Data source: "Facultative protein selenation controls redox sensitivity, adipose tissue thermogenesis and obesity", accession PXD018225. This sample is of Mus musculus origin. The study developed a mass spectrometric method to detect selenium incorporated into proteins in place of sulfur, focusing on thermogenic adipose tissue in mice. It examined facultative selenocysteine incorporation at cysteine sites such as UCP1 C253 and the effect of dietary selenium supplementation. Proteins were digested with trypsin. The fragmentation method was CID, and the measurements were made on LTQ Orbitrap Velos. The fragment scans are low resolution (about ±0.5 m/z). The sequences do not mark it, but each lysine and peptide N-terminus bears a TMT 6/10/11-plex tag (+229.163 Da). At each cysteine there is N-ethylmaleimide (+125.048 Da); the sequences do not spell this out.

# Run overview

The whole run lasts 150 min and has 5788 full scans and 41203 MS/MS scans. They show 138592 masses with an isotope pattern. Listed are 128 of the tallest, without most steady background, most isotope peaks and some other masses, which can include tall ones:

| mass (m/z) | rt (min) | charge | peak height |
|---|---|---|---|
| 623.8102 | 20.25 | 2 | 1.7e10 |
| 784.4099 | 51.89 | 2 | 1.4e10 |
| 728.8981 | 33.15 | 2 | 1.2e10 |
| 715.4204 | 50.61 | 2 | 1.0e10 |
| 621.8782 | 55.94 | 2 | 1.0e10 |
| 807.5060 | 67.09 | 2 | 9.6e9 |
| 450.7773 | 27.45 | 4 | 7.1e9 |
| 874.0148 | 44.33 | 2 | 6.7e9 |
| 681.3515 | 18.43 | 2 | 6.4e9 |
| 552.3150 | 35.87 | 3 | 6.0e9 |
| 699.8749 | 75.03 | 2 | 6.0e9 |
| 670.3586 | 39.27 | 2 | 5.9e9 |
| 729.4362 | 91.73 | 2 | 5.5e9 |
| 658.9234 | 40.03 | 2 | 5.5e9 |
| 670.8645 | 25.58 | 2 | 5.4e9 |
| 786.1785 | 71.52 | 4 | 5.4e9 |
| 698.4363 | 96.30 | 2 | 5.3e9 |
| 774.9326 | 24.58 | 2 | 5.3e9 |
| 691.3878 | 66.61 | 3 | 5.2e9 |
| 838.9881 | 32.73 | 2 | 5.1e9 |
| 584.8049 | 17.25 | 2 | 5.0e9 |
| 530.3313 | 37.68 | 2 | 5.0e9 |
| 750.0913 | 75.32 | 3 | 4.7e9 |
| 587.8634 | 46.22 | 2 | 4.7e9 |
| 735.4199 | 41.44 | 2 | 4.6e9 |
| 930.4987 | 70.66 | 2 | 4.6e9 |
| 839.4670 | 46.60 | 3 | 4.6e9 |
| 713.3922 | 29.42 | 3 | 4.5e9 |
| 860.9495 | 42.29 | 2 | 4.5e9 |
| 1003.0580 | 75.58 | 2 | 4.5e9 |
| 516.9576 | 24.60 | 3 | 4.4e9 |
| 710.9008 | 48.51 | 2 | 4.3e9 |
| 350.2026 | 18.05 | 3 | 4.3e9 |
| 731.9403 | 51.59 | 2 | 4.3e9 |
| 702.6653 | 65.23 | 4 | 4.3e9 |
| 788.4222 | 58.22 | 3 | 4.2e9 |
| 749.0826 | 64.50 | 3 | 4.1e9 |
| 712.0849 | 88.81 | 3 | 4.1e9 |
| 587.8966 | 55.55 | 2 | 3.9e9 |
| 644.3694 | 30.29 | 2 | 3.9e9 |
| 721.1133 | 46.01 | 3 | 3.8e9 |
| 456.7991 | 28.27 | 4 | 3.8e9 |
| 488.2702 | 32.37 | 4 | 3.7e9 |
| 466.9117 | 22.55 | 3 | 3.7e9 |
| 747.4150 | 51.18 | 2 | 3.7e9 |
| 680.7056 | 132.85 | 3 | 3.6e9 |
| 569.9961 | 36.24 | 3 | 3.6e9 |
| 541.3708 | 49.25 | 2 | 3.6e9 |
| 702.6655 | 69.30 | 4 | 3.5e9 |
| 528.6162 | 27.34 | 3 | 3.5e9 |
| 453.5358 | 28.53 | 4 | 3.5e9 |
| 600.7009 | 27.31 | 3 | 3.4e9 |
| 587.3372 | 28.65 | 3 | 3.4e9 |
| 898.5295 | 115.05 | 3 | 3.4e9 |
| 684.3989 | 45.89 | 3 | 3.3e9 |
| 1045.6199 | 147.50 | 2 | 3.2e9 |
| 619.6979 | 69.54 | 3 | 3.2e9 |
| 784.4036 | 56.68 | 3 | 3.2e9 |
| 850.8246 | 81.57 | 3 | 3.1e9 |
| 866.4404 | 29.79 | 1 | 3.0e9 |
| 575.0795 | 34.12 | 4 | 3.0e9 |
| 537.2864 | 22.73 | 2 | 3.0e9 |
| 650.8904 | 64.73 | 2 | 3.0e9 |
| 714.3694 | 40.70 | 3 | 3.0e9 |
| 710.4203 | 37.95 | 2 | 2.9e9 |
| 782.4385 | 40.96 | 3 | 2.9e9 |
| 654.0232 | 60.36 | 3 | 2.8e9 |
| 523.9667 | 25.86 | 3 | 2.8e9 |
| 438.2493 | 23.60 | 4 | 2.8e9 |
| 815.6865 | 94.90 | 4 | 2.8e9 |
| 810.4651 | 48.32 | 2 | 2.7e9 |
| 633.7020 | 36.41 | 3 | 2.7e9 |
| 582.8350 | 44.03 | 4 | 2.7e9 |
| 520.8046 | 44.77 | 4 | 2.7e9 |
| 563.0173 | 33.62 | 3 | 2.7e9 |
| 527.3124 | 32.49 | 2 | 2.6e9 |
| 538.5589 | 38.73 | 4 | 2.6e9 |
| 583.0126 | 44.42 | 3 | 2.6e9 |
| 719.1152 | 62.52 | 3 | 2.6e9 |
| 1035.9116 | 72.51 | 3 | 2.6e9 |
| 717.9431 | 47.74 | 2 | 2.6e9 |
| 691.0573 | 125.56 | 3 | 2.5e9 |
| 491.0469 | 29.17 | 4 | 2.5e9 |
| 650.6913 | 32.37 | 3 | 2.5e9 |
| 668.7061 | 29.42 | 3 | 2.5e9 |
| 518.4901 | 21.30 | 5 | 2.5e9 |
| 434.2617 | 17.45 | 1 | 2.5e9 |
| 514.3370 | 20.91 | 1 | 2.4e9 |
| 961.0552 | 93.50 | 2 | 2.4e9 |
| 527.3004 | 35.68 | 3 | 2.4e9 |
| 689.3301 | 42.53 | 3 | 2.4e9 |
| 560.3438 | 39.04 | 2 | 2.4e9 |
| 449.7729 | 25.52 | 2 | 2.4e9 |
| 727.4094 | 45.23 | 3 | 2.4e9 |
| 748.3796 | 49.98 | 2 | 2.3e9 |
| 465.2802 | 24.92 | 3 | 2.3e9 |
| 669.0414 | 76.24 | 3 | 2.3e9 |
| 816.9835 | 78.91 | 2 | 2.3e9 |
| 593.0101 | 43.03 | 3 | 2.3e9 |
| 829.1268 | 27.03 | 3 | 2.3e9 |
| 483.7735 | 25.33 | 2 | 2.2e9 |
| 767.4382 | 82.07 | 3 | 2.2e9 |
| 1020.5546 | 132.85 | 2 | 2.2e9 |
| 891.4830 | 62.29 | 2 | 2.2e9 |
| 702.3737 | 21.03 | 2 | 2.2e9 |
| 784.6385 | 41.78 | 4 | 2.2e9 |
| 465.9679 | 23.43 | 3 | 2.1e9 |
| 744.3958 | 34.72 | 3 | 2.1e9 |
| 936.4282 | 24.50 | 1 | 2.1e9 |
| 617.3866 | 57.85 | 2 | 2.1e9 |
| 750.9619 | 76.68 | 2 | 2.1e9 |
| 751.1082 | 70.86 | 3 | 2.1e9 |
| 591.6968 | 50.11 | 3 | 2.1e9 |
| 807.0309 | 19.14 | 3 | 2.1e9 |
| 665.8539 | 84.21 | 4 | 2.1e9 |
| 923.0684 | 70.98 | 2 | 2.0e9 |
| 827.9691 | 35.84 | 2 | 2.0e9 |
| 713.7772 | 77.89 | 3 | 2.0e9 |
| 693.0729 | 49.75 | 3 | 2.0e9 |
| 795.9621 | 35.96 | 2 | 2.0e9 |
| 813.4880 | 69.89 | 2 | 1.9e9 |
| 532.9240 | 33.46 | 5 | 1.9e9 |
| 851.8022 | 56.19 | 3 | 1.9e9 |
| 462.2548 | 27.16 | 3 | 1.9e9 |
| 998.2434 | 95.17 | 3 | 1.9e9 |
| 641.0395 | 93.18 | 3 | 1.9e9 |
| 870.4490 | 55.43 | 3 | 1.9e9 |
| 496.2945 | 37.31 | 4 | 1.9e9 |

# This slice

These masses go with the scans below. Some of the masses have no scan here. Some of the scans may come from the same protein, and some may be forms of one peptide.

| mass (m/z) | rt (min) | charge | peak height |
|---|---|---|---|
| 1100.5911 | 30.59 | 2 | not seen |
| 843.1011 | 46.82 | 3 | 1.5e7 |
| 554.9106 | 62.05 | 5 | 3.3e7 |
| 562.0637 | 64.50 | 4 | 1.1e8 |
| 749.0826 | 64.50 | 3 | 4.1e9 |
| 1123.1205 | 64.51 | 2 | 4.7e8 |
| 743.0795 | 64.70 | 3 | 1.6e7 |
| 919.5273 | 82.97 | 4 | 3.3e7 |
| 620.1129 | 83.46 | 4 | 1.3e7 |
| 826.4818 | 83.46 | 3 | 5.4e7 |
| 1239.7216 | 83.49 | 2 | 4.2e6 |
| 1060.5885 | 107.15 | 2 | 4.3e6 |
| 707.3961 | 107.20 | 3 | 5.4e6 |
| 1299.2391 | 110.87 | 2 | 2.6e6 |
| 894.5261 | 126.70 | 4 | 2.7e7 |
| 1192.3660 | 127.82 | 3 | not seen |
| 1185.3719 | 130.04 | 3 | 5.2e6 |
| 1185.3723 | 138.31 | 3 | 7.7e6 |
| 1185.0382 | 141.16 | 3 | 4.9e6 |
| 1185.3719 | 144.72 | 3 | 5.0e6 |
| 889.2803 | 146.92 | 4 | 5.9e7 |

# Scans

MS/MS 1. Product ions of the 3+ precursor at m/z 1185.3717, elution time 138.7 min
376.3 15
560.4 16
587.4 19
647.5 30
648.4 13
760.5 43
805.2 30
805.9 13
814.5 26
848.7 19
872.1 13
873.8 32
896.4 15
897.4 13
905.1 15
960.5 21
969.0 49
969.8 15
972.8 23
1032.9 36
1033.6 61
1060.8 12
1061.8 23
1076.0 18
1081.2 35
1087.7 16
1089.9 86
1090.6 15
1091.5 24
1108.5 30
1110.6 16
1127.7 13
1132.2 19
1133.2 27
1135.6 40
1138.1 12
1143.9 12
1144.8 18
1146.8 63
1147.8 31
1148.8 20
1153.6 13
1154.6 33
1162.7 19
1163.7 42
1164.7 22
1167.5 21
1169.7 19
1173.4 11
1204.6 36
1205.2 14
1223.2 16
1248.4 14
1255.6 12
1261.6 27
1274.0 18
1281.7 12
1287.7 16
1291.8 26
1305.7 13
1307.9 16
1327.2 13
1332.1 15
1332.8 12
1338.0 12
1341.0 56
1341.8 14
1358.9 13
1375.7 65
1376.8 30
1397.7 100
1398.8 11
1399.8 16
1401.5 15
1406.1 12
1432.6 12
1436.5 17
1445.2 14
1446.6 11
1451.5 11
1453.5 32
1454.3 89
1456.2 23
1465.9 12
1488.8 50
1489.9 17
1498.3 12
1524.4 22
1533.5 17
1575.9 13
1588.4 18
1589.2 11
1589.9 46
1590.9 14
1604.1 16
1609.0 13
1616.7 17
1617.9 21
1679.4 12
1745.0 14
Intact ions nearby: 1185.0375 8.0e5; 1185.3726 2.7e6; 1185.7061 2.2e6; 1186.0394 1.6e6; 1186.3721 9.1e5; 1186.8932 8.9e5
Likeliest peptide: KVPILVAQEGDSLQQ(deam)LNDSSVIISALK, 0.40; alternatively KVPILVAQEGDSLQQLN(deam)DSSVIISALK, 0.25; alternatively KVPILVAQEGDSLQ(deam)QLNDSSVIISALK, 0.10; alternatively KVPILVAQEGDSLQQLNDSSVIISALK picked at isotope +1, 0.10
Peak identities (best match):
* 376.3 = y_1+
* 560.4 = y_3+
* 647.5 = y_4+
* 760.5 = y_5+
* 972.8 = y_7+
* 1146.8 = y_9+
* 1261.6 = y_10+
* 1375.7 = y_11+
* 1488.8 = y_12+
* 1617.9 = y_13+
* 587.4 = b_1+
* 1307.9 = b_8+
* 1609.0 = b_11+
* 805.2 = b_11++
* 848.7 = b_12++
* 905.1 = b_13++
* 969.0 = b_14++
* 1033.6 = b_15++
* 1089.9 = b_16++
* 1204.6 = b_18++
* 1248.4 = b_19++
* 1291.8 = b_20++
* 1341.0 = b_21++
* 1397.7 = b_22++
* 1454.3 = b_23++
* 1498.3 = b_24++
* 1533.5 = b_25++
* 1589.9 = b_26++
* 1162.7 = b_7-NH3+
* 1081.2 = b_16-H2O++
* 873.8 = y_14++ or y_6+
* 648.4 = y_4+ M+1
* 1147.8 = y_9+ M+1
* 1376.8 = y_11+ M+1
* 1489.9 = y_12+ M+1

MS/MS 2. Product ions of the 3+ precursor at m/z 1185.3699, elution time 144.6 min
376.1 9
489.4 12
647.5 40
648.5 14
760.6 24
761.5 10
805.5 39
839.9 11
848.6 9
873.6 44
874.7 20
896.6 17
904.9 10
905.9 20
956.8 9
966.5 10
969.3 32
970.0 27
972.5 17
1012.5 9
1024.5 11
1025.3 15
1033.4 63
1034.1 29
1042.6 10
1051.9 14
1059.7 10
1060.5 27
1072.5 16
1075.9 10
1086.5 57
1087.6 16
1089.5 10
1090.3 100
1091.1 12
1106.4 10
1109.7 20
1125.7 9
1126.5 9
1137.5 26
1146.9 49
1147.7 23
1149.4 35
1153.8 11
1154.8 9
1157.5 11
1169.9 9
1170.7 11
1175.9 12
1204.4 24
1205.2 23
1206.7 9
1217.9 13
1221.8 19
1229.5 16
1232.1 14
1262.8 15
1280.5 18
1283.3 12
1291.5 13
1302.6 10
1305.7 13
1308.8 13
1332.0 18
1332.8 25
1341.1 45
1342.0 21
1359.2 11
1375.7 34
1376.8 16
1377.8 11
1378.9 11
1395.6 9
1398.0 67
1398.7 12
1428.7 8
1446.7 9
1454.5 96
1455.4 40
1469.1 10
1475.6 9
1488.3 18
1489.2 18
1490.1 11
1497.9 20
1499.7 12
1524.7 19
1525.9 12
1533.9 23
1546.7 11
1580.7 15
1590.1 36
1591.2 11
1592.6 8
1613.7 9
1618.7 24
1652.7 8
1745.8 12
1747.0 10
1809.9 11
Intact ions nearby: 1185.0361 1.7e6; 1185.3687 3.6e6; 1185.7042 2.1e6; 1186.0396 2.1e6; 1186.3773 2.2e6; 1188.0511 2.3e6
Likeliest peptide: KVPILVAQ(deam)EGDSLQQLNDSSVIISALK, 0.45; alternatively KVPILVAQEGDSLQQ(deam)LNDSSVIISALK, 0.10; alternatively KVPILVAQEGDSLQ(deam)QLNDSSVIISALK, 0.10; alternatively KVPILVAQEGDSLQQLN(deam)DSSVIISALK, 0.10
Localization is not certain.
Peak identities (best match):
* 489.4 = y_2+
* 647.5 = y_4+
* 760.6 = y_5+
* 873.6 = y_6+
* 1059.7 = y_8+
* 1146.9 = y_9+
* 1375.7 = y_11+
* 1308.8 = b_8+
* 805.5 = b_11++
* 905.9 = b_13++
* 969.3 = b_14++
* 1033.4 = b_15++
* 1090.3 = b_16++
* 1341.1 = b_21++
* 1398.0 = b_22++
* 1454.5 = b_23++
* 1497.9 = b_24++
* 1590.1 = b_26++
* 896.6 = b_4+ or b_13-H2O++
* 648.5 = y_4+ M+1
* 761.5 = y_5+ M+1
* 874.7 = y_6+ M+1
* 1147.7 = y_9+ M+1
* 1376.8 = y_11+ M+1

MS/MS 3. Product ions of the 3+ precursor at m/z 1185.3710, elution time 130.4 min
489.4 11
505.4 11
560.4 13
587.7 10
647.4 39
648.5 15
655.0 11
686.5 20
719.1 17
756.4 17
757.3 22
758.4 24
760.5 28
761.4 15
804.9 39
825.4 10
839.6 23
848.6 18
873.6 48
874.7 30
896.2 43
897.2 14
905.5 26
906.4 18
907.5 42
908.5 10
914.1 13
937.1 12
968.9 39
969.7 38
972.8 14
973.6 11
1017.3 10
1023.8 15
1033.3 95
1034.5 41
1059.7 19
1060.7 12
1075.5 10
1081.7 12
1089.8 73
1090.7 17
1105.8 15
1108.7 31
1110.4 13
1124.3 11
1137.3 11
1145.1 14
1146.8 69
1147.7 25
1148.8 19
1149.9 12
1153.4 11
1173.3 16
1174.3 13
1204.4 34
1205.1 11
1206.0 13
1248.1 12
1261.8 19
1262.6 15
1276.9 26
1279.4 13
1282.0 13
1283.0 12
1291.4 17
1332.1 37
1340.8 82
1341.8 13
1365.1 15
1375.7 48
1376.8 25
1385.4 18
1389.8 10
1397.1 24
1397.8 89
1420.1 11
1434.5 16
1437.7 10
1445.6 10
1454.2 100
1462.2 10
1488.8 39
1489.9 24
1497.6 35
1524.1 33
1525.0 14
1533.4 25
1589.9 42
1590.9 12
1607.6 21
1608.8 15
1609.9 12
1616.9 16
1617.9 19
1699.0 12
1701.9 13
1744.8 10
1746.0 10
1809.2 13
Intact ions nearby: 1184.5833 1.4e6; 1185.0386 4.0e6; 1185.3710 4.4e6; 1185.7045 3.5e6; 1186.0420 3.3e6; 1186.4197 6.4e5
Likeliest peptide: KVPILVAQEGDSLQQLN(deam)DSSVIISALK, 0.45; alternatively KVPILVAQEGDSLQ(deam)QLNDSSVIISALK, 0.20; alternatively KVPILVAQEGDSLQQ(deam)LNDSSVIISALK, 0.15; alternatively KVPILVAQEGDSLQQLNDSSVIISALK picked at isotope +1, 0.10
Peak identities (best match):
* 489.4 = y_2+
* 560.4 = y_3+
* 647.4 = y_4+
* 760.5 = y_5+
* 873.6 = y_6+
* 972.8 = y_7+
* 1059.7 = y_8+
* 1146.8 = y_9+
* 1261.8 = y_10+
* 1376.8 = y_11+
* 1489.9 = y_12+
* 1617.9 = y_13+
* 1124.3 = y_19++
* 686.5 = b_2+
* 505.4 = b_5++
* 1108.7 = b_6+
* 719.1 = b_9++
* 804.9 = b_11++
* 848.6 = b_12++
* 1809.2 = b_13+
* 968.9 = b_14++
* 1033.3 = b_15++
* 1089.8 = b_16++
* 1248.1 = b_19++
* 1397.8 = b_22++
* 1454.2 = b_23++
* 1497.6 = b_24++
* 1533.4 = b_25++
* 1589.9 = b_26++
* 896.2 = b_13-H2O++
* 1488.8 = b_24-H2O++
* 648.5 = y_4+ M+1
* 761.4 = y_5+ M+1
* 874.7 = y_6+ M+1
* 1060.7 = y_8+ M+1
* 1147.7 = y_9+ M+1
* 1262.6 = y_10+ M+1

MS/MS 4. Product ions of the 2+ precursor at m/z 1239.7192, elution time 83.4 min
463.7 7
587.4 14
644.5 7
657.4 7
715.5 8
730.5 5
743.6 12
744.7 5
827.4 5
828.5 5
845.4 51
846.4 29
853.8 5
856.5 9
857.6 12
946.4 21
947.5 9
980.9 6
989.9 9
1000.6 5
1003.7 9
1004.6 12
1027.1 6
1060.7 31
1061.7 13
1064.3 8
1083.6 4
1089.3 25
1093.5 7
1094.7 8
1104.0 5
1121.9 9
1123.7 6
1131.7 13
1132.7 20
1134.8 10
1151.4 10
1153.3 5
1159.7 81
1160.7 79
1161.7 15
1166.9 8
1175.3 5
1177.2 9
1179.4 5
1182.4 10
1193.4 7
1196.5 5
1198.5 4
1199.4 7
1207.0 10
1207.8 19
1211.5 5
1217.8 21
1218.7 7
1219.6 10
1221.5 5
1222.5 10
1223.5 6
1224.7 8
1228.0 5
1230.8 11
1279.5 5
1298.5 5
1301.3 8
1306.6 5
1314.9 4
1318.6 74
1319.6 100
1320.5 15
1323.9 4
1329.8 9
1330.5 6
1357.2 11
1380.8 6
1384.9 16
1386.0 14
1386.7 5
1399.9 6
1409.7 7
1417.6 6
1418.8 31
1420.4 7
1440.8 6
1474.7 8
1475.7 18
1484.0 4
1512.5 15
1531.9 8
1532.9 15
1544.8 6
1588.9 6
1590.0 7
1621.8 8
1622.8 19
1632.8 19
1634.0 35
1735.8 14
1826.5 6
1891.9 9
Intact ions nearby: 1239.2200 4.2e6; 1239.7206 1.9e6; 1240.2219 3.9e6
Likeliest peptide: KGVLFGVPGAFTPGCSK picked at isotope +1, 0.99
Peak identities:
* 845.4 = y_5+
* 946.4 = y_6+
* 1093.5 = y_7+
* 1318.6 = y_10+
* 1417.6 = y_11+
* 1474.7 = y_12+
* 1621.8 = y_13+
* 587.4 = b_1+
* 644.5 = b_2+
* 743.6 = b_3+
* 856.5 = b_4+
* 1003.7 = b_5+
* 1060.7 = b_6+
* 1159.7 = b_7+
* 1384.9 = b_10+
* 1531.9 = b_11+
* 1632.8 = b_12+
* 827.4 = y_5-H2O+
* 715.5 = a_3+
* 828.5 = a_4+
* 1131.7 = a_7+
* 744.7 = b_3+ M+1
* 846.4 = y_5+ M+1
* 947.5 = y_6+ M+1
* 1061.7 = b_6+ M+1
* 1386.0 = b_10+ M+1

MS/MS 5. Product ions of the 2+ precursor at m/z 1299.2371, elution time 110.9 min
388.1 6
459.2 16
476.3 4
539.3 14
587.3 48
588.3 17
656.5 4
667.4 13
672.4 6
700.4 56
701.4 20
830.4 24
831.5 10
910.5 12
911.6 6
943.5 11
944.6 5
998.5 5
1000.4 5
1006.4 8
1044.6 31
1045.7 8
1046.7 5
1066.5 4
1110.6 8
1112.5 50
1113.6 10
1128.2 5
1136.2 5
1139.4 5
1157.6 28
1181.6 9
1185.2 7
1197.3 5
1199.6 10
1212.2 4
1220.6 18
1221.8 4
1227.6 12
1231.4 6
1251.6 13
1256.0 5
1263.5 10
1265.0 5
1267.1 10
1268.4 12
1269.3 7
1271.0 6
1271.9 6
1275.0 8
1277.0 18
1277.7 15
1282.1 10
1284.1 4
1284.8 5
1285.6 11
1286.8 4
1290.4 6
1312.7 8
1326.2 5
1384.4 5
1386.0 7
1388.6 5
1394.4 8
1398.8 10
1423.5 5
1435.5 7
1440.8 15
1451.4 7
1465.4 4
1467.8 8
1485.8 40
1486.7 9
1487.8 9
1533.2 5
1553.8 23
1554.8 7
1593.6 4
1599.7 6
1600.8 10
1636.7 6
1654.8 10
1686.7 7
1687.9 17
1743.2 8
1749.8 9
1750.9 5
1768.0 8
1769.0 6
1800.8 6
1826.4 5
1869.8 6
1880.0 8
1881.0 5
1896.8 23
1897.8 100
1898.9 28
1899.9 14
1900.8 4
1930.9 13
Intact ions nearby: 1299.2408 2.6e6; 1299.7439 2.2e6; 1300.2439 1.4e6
Likeliest peptide: SAAQLPLSN(deam)SLQLTLYQYK, 0.98
Peak identities:
* 539.3 = y_2+
* 667.4 = y_3+
* 830.4 = y_4+
* 943.5 = y_5+
* 1044.6 = y_6+
* 1157.6 = y_7+
* 1285.6 = y_8+
* 1398.8 = y_9+
* 1485.8 = y_10+
* 1600.8 = y_11+
* 1687.9 = y_12+
* 1800.8 = y_13+
* 1897.8 = y_14+
* 388.1 = b_2+
* 459.2 = b_3+
* 587.3 = b_4+
* 700.4 = b_5+
* 910.5 = b_7+
* 1112.5 = b_9+
* 1199.6 = b_10+
* 1312.7 = b_11+
* 1440.8 = b_12+
* 1553.8 = b_13+
* 1654.8 = b_14+
* 1768.0 = b_15+
* 1930.9 = b_16+
* 1467.8 = y_10-H2O+
* 1880.0 = y_14-H2O+
* 1181.6 = b_10-H2O+
* 1636.7 = b_14-H2O+
* 672.4 = a_5+
* 1284.8 = a_11+
* 1290.4 = parent-H2O++
* 588.3 = b_4+ M+1
* 701.4 = b_5+ M+1
* 831.5 = y_4+ M+1
* 911.6 = b_7+ M+1
* 944.6 = y_5+ M+1
* 1045.7 = y_6+ M+1
* 1113.6 = b_9+ M+1
* 1286.8 = y_8+ M+1
* 1486.7 = y_10+ M+1
* 1554.8 = b_13+ M+1
* 1769.0 = b_15+ M+1
* 1898.9 = y_14+ M+1

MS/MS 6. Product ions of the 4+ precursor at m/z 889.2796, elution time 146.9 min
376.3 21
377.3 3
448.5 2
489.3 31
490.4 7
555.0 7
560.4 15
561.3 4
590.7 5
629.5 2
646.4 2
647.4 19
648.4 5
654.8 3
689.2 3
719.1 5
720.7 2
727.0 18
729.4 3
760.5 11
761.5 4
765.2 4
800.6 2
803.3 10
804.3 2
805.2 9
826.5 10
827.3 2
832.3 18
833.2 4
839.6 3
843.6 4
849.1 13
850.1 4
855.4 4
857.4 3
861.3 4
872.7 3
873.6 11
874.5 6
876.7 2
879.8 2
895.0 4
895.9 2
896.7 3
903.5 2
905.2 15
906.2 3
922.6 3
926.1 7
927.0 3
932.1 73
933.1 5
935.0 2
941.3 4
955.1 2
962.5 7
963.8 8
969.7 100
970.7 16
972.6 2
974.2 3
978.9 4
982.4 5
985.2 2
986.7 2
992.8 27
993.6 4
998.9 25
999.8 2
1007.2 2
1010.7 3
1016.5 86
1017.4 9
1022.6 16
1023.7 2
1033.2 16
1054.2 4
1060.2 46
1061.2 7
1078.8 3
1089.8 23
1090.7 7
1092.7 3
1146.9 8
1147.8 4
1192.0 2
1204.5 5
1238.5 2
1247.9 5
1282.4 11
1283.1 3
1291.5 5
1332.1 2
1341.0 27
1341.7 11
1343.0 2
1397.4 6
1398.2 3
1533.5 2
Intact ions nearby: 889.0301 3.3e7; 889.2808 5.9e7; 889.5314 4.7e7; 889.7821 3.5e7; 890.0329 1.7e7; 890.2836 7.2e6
Likeliest peptide: KVPILVAQEGDSLQQLNDSSVIISALK picked at isotope +1, 0.85
Peak identities:
* 376.3 = y_1+
* 489.3 = y_2+
* 560.4 = y_3+
* 647.4 = y_4+
* 760.5 = y_5+
* 873.6 = y_6+
* 972.6 = y_7+
* 805.2 = b_11++
* 905.2 = b_13++
* 1033.2 = b_15++
* 1089.8 = b_16++
* 1146.9 = b_17++
* 1247.9 = b_19++
* 1341.0 = b_21++
* 1397.4 = b_22++
* 1282.4 = b_20-H2O++
* 377.3 = y_1+ M+1
* 490.4 = y_2+ M+1
* 561.3 = y_3+ M+1
* 648.4 = y_4+ M+1
* 761.5 = y_5+ M+1
* 874.5 = y_6+ M+1

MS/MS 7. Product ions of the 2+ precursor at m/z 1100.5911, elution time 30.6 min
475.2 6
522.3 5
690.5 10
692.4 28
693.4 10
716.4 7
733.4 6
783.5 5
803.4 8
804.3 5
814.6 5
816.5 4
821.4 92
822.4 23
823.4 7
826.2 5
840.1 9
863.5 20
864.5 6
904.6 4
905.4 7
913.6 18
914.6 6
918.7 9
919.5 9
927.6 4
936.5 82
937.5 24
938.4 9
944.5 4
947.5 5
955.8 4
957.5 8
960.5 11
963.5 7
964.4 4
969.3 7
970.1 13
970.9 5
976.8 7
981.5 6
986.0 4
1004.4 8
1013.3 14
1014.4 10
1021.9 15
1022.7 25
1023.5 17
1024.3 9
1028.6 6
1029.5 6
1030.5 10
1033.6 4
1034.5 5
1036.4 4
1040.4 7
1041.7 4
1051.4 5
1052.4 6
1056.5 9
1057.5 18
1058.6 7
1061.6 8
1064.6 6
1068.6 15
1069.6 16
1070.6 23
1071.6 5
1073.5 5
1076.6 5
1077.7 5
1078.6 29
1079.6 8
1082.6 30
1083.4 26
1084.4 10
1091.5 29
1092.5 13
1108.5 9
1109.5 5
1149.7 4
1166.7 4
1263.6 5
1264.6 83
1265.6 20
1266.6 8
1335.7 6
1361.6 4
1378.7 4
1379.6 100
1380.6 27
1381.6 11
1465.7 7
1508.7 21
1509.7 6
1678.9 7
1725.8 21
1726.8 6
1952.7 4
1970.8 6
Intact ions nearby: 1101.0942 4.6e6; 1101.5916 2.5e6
Likeliest peptide: GSTPYKGDDEGIFISR, 0.99
Peak identities:
* 522.3 = y_4+
* 692.4 = y_6+
* 821.4 = y_7+
* 936.5 = y_8+
* 1051.4 = y_9+
* 1108.5 = y_10+
* 1465.7 = y_11+
* 733.4 = y_11++
* 1725.8 = y_13+
* 863.5 = y_13++
* 957.5 = y_15++
* 475.2 = b_3+
* 1149.7 = b_7+
* 1264.6 = b_8+
* 1379.6 = b_9+
* 690.5 = b_9++
* 1508.7 = b_10+
* 1678.9 = b_12+
* 840.1 = b_12++
* 913.6 = b_13++
* 970.1 = b_14++
* 803.4 = y_7-H2O+
* 1033.6 = y_9-H2O+
* 1034.5 = y_9-NH3+
* 1361.6 = b_9-H2O+
* 1064.6 = a_6+
* 1091.5 = parent-H2O++
* 693.4 = y_6+ M+1
* 822.4 = y_7+ M+1
* 937.5 = y_8+ M+1
* 1109.5 = y_10+ M+1
* 1265.6 = b_8+ M+1
* 1380.6 = b_9+ M+1
* 1509.7 = b_10+ M+1
* 1726.8 = y_13+ M+1

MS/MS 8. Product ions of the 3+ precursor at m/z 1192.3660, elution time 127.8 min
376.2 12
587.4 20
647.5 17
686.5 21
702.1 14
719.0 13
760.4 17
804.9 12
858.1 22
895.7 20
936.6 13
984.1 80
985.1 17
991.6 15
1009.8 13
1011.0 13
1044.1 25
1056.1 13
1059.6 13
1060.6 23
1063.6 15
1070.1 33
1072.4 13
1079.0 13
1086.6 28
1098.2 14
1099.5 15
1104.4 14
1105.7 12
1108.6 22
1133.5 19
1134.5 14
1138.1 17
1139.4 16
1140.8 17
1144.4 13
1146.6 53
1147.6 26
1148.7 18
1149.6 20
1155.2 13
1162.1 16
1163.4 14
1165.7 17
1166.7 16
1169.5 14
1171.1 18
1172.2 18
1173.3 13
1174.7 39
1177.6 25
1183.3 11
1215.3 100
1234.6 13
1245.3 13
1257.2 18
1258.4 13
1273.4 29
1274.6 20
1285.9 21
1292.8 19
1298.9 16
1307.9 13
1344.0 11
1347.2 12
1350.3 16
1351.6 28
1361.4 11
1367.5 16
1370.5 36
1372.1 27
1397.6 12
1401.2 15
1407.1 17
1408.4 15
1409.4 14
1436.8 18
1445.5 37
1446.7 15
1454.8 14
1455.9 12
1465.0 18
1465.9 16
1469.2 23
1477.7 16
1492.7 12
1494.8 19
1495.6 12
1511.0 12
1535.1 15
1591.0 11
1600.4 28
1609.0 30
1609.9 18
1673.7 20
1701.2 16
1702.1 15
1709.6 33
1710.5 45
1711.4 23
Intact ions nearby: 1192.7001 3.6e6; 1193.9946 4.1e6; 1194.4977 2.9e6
Likeliest peptide: KVPILVAQEGDSLQQLNDSSVIISALK, carrying a sodium ion in place of a proton (+21.982 Da) at an undetermined site, 0.90
Peak identities:
* 376.2 = y_1+
* 647.5 = y_4+
* 760.4 = y_5+
* 1059.6 = y_8+
* 1397.6 = y_11+
* 1511.0 = y_12+
* 984.1 = y_16++
* 1070.1 = y_18++
* 1445.5 = y_25++
* 1494.8 = y_26++
* 587.4 = b_1+
* 686.5 = b_2+
* 1009.8 = b_5+
* 1108.6 = b_6+
* 1307.9 = b_8+
* 1436.8 = b_9+
* 719.0 = b_9++
* 1609.0 = b_11+
* 804.9 = b_11++
* 1215.3 = b_18++
* 1408.4 = b_22++
* 1465.0 = b_23++
* 1600.4 = b_26++
* 991.6 = b_5-H2O+
* 1591.0 = b_11-H2O+
* 1146.6 = y_9+ or b_17++
* 1609.9 = b_11+ M+1

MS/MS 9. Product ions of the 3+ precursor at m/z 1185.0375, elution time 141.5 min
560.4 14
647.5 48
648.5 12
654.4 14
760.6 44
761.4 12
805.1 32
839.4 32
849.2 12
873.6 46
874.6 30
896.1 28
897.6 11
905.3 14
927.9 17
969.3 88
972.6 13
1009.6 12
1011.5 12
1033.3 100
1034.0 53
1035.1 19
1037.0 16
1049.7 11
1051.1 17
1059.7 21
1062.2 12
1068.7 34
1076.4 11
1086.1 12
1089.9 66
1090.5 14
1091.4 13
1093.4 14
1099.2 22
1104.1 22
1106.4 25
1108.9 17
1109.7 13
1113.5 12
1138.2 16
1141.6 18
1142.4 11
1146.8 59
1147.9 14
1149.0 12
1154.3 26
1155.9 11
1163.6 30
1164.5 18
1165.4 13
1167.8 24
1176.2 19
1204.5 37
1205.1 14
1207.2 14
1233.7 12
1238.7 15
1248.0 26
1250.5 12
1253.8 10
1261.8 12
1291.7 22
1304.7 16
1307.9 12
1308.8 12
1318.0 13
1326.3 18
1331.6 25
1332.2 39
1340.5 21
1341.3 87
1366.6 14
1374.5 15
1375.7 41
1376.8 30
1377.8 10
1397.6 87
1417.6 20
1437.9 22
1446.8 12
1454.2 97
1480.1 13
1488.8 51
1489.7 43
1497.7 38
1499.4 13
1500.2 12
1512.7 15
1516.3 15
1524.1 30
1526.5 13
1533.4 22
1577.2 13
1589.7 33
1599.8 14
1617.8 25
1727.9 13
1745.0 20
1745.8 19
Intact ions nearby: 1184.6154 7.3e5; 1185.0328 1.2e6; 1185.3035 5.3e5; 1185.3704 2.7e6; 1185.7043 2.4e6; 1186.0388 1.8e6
Against scan 8, this peptide measures about 21.99 Da lighter. Recurring here: scan 8's b_5+, b_6+, b_8+, b_11++, y_4+, y_5+ and y_8+. Moved by the same mass, divided by the ion's charge: scan 8's b_18++ to 1204.5, b_22++ to 1397.6, b_23++ to 1454.2, b_26++ to 1589.7, y_11+ to 1375.7.
Likeliest peptide: KVPILVAQEGDSLQQLNDSSVIISALK, 0.99
Peak identities:
* 560.4 = y_3+
* 647.5 = y_4+
* 760.6 = y_5+
* 873.6 = y_6+
* 972.6 = y_7+
* 1059.7 = y_8+
* 1146.8 = y_9+
* 1261.8 = y_10+
* 1375.7 = y_11+
* 1488.8 = y_12+
* 1745.0 = y_14+
* 1009.6 = b_5+
* 1108.9 = b_6+
* 1307.9 = b_8+
* 654.4 = b_8++
* 805.1 = b_11++
* 905.3 = b_13++
* 969.3 = b_14++
* 1033.3 = b_15++
* 1089.9 = b_16++
* 1204.5 = b_18++
* 1248.0 = b_19++
* 1397.6 = b_22++
* 1454.2 = b_23++
* 1497.7 = b_24++
* 1589.7 = b_26++
* 1524.1 = b_25-H2O++
* 648.5 = y_4+ M+1
* 761.4 = y_5+ M+1
* 874.6 = y_6+ M+1
* 1109.7 = b_6+ M+1
* 1147.9 = y_9+ M+1
* 1376.8 = y_11+ M+1
* 1489.7 = y_12+ M+1
* 1745.8 = y_14+ M+1

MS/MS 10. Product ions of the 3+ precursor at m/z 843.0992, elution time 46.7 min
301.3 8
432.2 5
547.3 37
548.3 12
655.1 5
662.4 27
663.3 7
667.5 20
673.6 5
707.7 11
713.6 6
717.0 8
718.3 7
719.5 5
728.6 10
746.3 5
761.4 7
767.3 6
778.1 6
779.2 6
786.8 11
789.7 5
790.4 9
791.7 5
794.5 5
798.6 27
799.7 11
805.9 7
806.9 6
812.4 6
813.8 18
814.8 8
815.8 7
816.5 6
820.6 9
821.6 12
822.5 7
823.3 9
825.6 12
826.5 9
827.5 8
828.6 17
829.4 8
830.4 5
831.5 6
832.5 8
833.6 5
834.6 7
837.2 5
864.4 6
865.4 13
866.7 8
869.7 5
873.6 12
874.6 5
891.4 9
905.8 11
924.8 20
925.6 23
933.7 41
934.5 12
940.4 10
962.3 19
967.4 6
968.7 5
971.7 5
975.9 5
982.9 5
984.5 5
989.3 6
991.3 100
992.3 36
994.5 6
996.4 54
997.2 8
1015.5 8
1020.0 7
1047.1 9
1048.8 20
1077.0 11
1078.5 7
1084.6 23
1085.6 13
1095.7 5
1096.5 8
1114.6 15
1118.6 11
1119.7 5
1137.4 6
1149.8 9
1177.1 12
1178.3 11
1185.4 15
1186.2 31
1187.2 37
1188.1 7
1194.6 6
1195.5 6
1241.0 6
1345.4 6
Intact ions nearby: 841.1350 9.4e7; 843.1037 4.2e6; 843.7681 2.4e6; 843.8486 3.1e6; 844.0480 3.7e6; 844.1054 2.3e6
Likeliest peptide: AMN(deam)DQGKEVTEFCNK, 0.98
Peak identities:
* 718.3 = y_3+
* 865.4 = y_4+
* 994.5 = y_5+
* 1095.7 = y_6+
* 1194.6 = y_7+
* 869.7 = y_10++
* 933.7 = y_11++
* 991.3 = y_12++
* 1048.8 = y_13++
* 301.3 = b_1+
* 432.2 = b_2+
* 547.3 = b_3+
* 790.4 = b_5+
* 667.5 = b_8++
* 717.0 = b_9++
* 905.8 = b_12++
* 1077.0 = b_14++
* 662.4 = b_4+ or y_8++
* 548.3 = b_3+ M+1

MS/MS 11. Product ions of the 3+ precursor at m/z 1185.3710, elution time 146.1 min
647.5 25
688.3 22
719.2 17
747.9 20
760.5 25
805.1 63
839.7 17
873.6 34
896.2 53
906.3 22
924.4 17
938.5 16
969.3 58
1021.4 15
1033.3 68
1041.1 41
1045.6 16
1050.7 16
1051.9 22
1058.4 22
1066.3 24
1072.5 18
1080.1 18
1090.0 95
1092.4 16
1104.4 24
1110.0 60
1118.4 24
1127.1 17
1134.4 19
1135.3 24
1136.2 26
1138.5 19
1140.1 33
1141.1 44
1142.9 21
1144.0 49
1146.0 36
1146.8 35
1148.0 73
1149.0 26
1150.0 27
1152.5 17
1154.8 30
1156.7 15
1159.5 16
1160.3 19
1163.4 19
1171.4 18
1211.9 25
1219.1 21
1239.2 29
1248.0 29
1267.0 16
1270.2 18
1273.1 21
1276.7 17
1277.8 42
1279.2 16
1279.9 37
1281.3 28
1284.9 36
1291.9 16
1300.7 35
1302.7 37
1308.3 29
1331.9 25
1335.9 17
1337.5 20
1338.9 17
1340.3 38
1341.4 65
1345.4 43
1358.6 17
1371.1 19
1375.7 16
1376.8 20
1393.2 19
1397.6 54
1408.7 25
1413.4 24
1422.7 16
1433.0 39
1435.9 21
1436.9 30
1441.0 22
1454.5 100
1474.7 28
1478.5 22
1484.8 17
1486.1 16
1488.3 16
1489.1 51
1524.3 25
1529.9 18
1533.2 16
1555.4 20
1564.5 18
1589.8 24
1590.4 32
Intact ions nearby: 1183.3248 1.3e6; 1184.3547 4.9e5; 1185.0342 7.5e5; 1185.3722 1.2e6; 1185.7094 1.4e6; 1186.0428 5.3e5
Likeliest peptide: KVPILVAQEGDSLQQLNDSSVIISALK picked at isotope +1, 0.30; alternatively KVPILVAQEGDSLQ(deam)QLNDSSVIISALK, 0.15; alternatively KVPILVAQEGDSLQQ(deam)LNDSSVIISALK, 0.15; alternatively KVPILVAQ(deam)EGDSLQQLNDSSVIISALK, 0.15
Peak identities (best match):
* 647.5 = y_4+
* 760.5 = y_5+
* 873.6 = y_6+
* 1375.7 = y_11+
* 1489.1 = y_12+
* 1436.9 = b_9+
* 719.2 = b_9++
* 805.1 = b_11++
* 969.3 = b_14++
* 1033.3 = b_15++
* 1090.0 = b_16++
* 1248.0 = b_19++
* 1397.6 = b_22++
* 1533.2 = b_25++
* 1589.8 = b_26++

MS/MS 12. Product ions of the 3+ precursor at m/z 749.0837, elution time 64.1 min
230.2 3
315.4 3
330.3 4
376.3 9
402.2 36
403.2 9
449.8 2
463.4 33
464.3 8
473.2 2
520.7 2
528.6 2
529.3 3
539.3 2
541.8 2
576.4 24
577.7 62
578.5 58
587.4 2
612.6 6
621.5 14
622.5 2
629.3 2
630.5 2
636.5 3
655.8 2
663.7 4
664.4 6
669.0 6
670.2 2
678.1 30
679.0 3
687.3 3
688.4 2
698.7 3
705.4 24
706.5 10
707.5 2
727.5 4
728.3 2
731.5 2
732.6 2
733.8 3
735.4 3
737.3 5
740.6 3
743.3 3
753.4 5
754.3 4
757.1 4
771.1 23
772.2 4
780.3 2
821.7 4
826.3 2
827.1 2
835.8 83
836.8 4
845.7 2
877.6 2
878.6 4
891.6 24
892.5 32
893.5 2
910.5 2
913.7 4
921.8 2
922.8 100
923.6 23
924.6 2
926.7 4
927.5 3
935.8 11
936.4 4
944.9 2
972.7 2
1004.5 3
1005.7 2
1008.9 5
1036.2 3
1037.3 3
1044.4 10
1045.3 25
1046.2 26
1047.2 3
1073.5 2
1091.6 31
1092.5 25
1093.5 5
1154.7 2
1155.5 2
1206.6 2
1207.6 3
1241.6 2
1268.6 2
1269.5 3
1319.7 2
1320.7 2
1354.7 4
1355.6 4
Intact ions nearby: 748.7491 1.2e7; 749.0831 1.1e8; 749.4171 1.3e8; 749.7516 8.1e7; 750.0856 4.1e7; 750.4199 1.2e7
Likeliest peptide: GDARPAEIDSLWEISK, 0.99
Peak identities:
* 376.3 = y_1+
* 463.4 = y_2+
* 576.4 = y_3+
* 705.4 = y_4+
* 891.6 = y_5+
* 1004.5 = y_6+
* 1091.6 = y_7+
* 1206.6 = y_8+
* 922.8 = y_14++
* 402.2 = b_2+
* 473.2 = b_3+
* 629.3 = b_4+
* 1154.7 = b_9+
* 577.7 = b_9++
* 1241.6 = b_10+
* 621.5 = b_10++
* 1354.7 = b_11+
* 678.1 = b_11++
* 771.1 = b_12++
* 835.8 = b_13++
* 935.8 = b_15++
* 403.2 = b_2+ M+1
* 464.3 = y_2+ M+1
* 706.5 = y_4+ M+1
* 1005.7 = y_6+ M+1
* 1092.5 = y_7+ M+1
* 1355.6 = b_11+ M+1

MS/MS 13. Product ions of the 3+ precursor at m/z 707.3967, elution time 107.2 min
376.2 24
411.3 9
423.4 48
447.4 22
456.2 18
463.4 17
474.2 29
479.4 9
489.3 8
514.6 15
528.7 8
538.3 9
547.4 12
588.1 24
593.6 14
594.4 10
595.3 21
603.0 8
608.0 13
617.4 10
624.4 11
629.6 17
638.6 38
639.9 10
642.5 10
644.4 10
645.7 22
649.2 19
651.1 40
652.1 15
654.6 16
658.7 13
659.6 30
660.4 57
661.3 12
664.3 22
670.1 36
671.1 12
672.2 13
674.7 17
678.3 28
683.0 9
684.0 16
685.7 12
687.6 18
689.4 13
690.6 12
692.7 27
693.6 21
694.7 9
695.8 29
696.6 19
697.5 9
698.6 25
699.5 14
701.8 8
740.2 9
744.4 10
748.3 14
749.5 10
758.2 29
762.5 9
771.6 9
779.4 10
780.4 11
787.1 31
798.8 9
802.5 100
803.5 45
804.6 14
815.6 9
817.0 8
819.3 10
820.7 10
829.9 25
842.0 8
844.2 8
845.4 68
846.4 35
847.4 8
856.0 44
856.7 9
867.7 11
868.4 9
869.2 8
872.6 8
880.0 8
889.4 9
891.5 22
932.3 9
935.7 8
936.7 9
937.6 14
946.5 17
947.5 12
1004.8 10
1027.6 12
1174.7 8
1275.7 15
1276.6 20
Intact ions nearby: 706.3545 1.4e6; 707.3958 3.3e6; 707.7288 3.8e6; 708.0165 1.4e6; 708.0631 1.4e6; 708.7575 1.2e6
Likeliest peptide: GVLFGVPGAFTPGCSK, 0.99
Peak identities:
* 376.2 = y_1+
* 463.4 = y_2+
* 748.3 = y_4+
* 845.4 = y_5+
* 423.4 = y_5++
* 946.5 = y_6+
* 659.6 = y_10++
* 802.5 = b_6+
* 1027.6 = b_9+
* 514.6 = b_9++
* 1174.7 = b_10+
* 588.1 = b_10++
* 1275.7 = b_11+
* 638.6 = b_11++
* 803.5 = b_6+ M+1
* 846.4 = y_5+ M+1
* 947.5 = y_6+ M+1

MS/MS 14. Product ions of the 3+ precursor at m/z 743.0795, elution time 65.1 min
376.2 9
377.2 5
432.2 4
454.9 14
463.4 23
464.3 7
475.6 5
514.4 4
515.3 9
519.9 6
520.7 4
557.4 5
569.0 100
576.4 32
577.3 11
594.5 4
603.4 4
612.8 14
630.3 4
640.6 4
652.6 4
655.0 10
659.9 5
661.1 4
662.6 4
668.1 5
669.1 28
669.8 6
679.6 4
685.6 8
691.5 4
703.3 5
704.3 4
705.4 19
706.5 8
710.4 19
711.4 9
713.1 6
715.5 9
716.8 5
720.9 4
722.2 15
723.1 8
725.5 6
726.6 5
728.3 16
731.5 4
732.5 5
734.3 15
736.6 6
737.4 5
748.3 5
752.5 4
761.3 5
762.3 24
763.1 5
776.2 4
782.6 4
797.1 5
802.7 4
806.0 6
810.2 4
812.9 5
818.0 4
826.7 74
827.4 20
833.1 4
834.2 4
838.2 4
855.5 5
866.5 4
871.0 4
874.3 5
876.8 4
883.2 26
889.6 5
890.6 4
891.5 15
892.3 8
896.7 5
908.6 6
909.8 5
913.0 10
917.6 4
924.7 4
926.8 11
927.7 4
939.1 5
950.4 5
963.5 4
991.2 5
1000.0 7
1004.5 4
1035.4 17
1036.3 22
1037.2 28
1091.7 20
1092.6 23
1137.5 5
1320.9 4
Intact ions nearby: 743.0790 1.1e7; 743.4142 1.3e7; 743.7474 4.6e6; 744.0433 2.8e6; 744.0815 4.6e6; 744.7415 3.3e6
Likeliest peptide: GDARPAE(-h2o)IDSLWEISK, 0.40; alternatively GD(-h2o)ARPAEIDSLWEISK, 0.40; alternatively GDARPAEID(-h2o)SLWEISK, 0.05
Localization is not certain.
Peak identities (best match):
* 376.2 = y_1+
* 463.4 = y_2+
* 576.4 = y_3+
* 705.4 = y_4+
* 1091.7 = y_7+
* 908.6 = b_7+
* 454.9 = b_7++
* 569.0 = b_9++
* 612.8 = b_10++
* 669.1 = b_11++
* 762.3 = b_12++
* 826.7 = b_13++
* 883.2 = b_14++
* 926.8 = b_15++
* 891.5 = y_5+ or b_7-NH3+
* 464.3 = y_2+ M+1
* 577.3 = y_3+ M+1
* 706.5 = y_4+ M+1

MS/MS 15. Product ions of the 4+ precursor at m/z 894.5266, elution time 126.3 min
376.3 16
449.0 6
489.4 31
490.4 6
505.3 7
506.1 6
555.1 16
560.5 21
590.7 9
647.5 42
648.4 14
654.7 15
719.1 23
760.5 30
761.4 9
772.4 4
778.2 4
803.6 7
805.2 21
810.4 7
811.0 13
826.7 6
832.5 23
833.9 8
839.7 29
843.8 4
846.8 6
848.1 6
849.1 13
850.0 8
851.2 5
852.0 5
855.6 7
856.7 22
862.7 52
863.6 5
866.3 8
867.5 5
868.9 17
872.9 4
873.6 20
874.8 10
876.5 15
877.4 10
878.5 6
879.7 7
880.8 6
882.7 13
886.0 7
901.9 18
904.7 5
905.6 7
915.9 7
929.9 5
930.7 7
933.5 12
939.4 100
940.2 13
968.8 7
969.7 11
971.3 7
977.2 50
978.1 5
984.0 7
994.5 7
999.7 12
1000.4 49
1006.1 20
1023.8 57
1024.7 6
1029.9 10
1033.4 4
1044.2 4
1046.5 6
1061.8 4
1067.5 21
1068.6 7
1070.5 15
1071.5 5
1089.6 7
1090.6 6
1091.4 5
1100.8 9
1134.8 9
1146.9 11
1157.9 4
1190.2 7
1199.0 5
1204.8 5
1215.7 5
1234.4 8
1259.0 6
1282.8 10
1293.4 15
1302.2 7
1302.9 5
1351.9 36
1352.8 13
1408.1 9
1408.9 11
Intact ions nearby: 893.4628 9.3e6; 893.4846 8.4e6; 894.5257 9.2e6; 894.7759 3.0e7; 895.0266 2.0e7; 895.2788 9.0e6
Likeliest peptide: unidentified

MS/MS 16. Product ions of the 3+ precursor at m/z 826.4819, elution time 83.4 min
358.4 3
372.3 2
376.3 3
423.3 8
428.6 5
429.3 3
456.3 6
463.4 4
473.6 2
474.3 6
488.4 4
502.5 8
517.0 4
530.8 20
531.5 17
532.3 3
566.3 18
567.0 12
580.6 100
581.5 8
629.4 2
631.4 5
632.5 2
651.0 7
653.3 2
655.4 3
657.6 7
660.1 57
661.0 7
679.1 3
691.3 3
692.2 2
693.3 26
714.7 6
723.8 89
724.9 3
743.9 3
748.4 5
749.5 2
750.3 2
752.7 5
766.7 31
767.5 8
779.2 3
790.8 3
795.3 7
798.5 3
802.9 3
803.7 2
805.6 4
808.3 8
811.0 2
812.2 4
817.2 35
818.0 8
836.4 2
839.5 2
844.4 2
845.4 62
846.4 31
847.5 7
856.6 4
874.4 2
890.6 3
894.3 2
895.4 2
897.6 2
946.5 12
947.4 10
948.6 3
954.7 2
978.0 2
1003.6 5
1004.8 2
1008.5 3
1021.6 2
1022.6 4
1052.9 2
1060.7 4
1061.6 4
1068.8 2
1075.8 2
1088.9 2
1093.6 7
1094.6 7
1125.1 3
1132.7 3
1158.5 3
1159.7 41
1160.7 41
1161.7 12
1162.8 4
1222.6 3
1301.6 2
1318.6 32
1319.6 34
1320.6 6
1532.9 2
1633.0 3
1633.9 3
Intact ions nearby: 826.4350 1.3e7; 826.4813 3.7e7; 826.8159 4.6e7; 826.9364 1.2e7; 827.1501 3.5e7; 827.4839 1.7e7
Relative to scan 13, the neutral mass is about 357.26 Da heavier. Recurring here: scan 13's y_1+, y_2+, y_4+, y_5+, y_5++, y_6+ and y_10++. Moved by the same mass, divided by the ion's charge: scan 13's b_6+ to 1159.7 (b_7+ here), b_9++ to 693.3 (b_10++ here), b_10++ to 766.7 (b_11++ here), b_11+ to 1633.0 (b_12+ here), b_11++ to 817.2 (b_12++ here).
Likeliest peptide: KGVLFGVPGAFTPGCSK, 0.99
Peak identities:
* 376.3 = y_1+
* 463.4 = y_2+
* 691.3 = y_3+
* 748.4 = y_4+
* 845.4 = y_5+
* 423.3 = y_5++
* 946.5 = y_6+
* 1093.6 = y_7+
* 1318.6 = y_10+
* 660.1 = y_10++
* 1003.6 = b_5+
* 502.5 = b_5++
* 1060.7 = b_6+
* 530.8 = b_6++
* 1159.7 = b_7+
* 580.6 = b_7++
* 657.6 = b_9++
* 693.3 = b_10++
* 766.7 = b_11++
* 1633.0 = b_12+
* 817.2 = b_12++
* 808.3 = b_12-H2O++ or b_12-NH3++
* 749.5 = y_4+ M+1
* 846.4 = y_5+ M+1
* 1061.6 = b_6+ M+1
* 1319.6 = y_10+ M+1
* 1633.9 = b_12+ M+1

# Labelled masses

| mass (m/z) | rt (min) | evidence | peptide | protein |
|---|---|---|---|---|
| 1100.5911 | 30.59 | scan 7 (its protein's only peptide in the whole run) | GSTPYKGDDEGIFISR | Scrib (rests on one peptide) |
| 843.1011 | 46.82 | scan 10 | AMN(deam)DQGKEVTEFCNK | Ptges2 |
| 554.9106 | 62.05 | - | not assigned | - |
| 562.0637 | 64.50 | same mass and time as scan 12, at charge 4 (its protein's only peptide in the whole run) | GDARPAEIDSLWEISK | Ndufv1 (rests on one peptide) |
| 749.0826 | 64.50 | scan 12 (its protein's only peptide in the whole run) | GDARPAEIDSLWEISK | Ndufv1 (rests on one peptide) |
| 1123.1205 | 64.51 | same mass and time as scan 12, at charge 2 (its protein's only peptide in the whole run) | GDARPAEIDSLWEISK | Ndufv1 (rests on one peptide) |
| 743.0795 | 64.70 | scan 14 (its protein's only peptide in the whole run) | GDARPAE(-h2o)IDSLWEISK (site uncertain) | Ndufv1 (rests on one peptide) |
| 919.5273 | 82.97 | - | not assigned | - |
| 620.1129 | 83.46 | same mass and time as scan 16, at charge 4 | KGVLFGVPGAFTPGCSK | Prdx5 |
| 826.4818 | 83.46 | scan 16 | KGVLFGVPGAFTPGCSK | Prdx5 |
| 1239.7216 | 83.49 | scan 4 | KGVLFGVPGAFTPGCSK picked at isotope +1 | Prdx5 |
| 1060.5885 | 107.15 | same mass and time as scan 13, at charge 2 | GVLFGVPGAFTPGCSK | Prdx5 |
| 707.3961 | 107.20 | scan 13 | GVLFGVPGAFTPGCSK | Prdx5 |
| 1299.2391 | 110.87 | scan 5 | SAAQLPLSN(deam)SLQLTLYQYK | Ptges2 |
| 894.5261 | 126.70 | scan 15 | not assigned | - |
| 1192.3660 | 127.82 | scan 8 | KVPILVAQEGDSLQQLNDSSVIISALK, carrying a sodium ion in place of a proton (+21.982 Da) at an undetermined site | Ptges2 |
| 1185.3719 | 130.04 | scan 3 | KVPILVAQEGDSLQQLN(deam)DSSVIISALK (modification uncertain) | Ptges2 |
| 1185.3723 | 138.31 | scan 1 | KVPILVAQEGDSLQQ(deam)LNDSSVIISALK (modification uncertain) | Ptges2 |
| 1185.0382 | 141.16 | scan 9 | KVPILVAQEGDSLQQLNDSSVIISALK | Ptges2 |
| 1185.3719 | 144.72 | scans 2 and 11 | KVPILVAQ(deam)EGDSLQQLNDSSVIISALK (only a guess) | Ptges2, if the peptide is right |
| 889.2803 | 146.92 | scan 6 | KVPILVAQEGDSLQQLNDSSVIISALK picked at isotope +1 | Ptges2 |

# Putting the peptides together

- Scans 1, 3, 5, 6, 8, 9 and 10: 3 peptides of Prostaglandin E synthase 2 (Ptges2, Q8BWM0). These scans cover residues 89-107, 146-172 and 193-207 of its 384 residues. Scans 2 and 11 may belong here too.
- Scans 4, 13 and 16: 2 peptides of Peroxiredoxin-5, mitochondrial (Prdx5, P99029). These scans cover residues 82-98 of its 210 residues.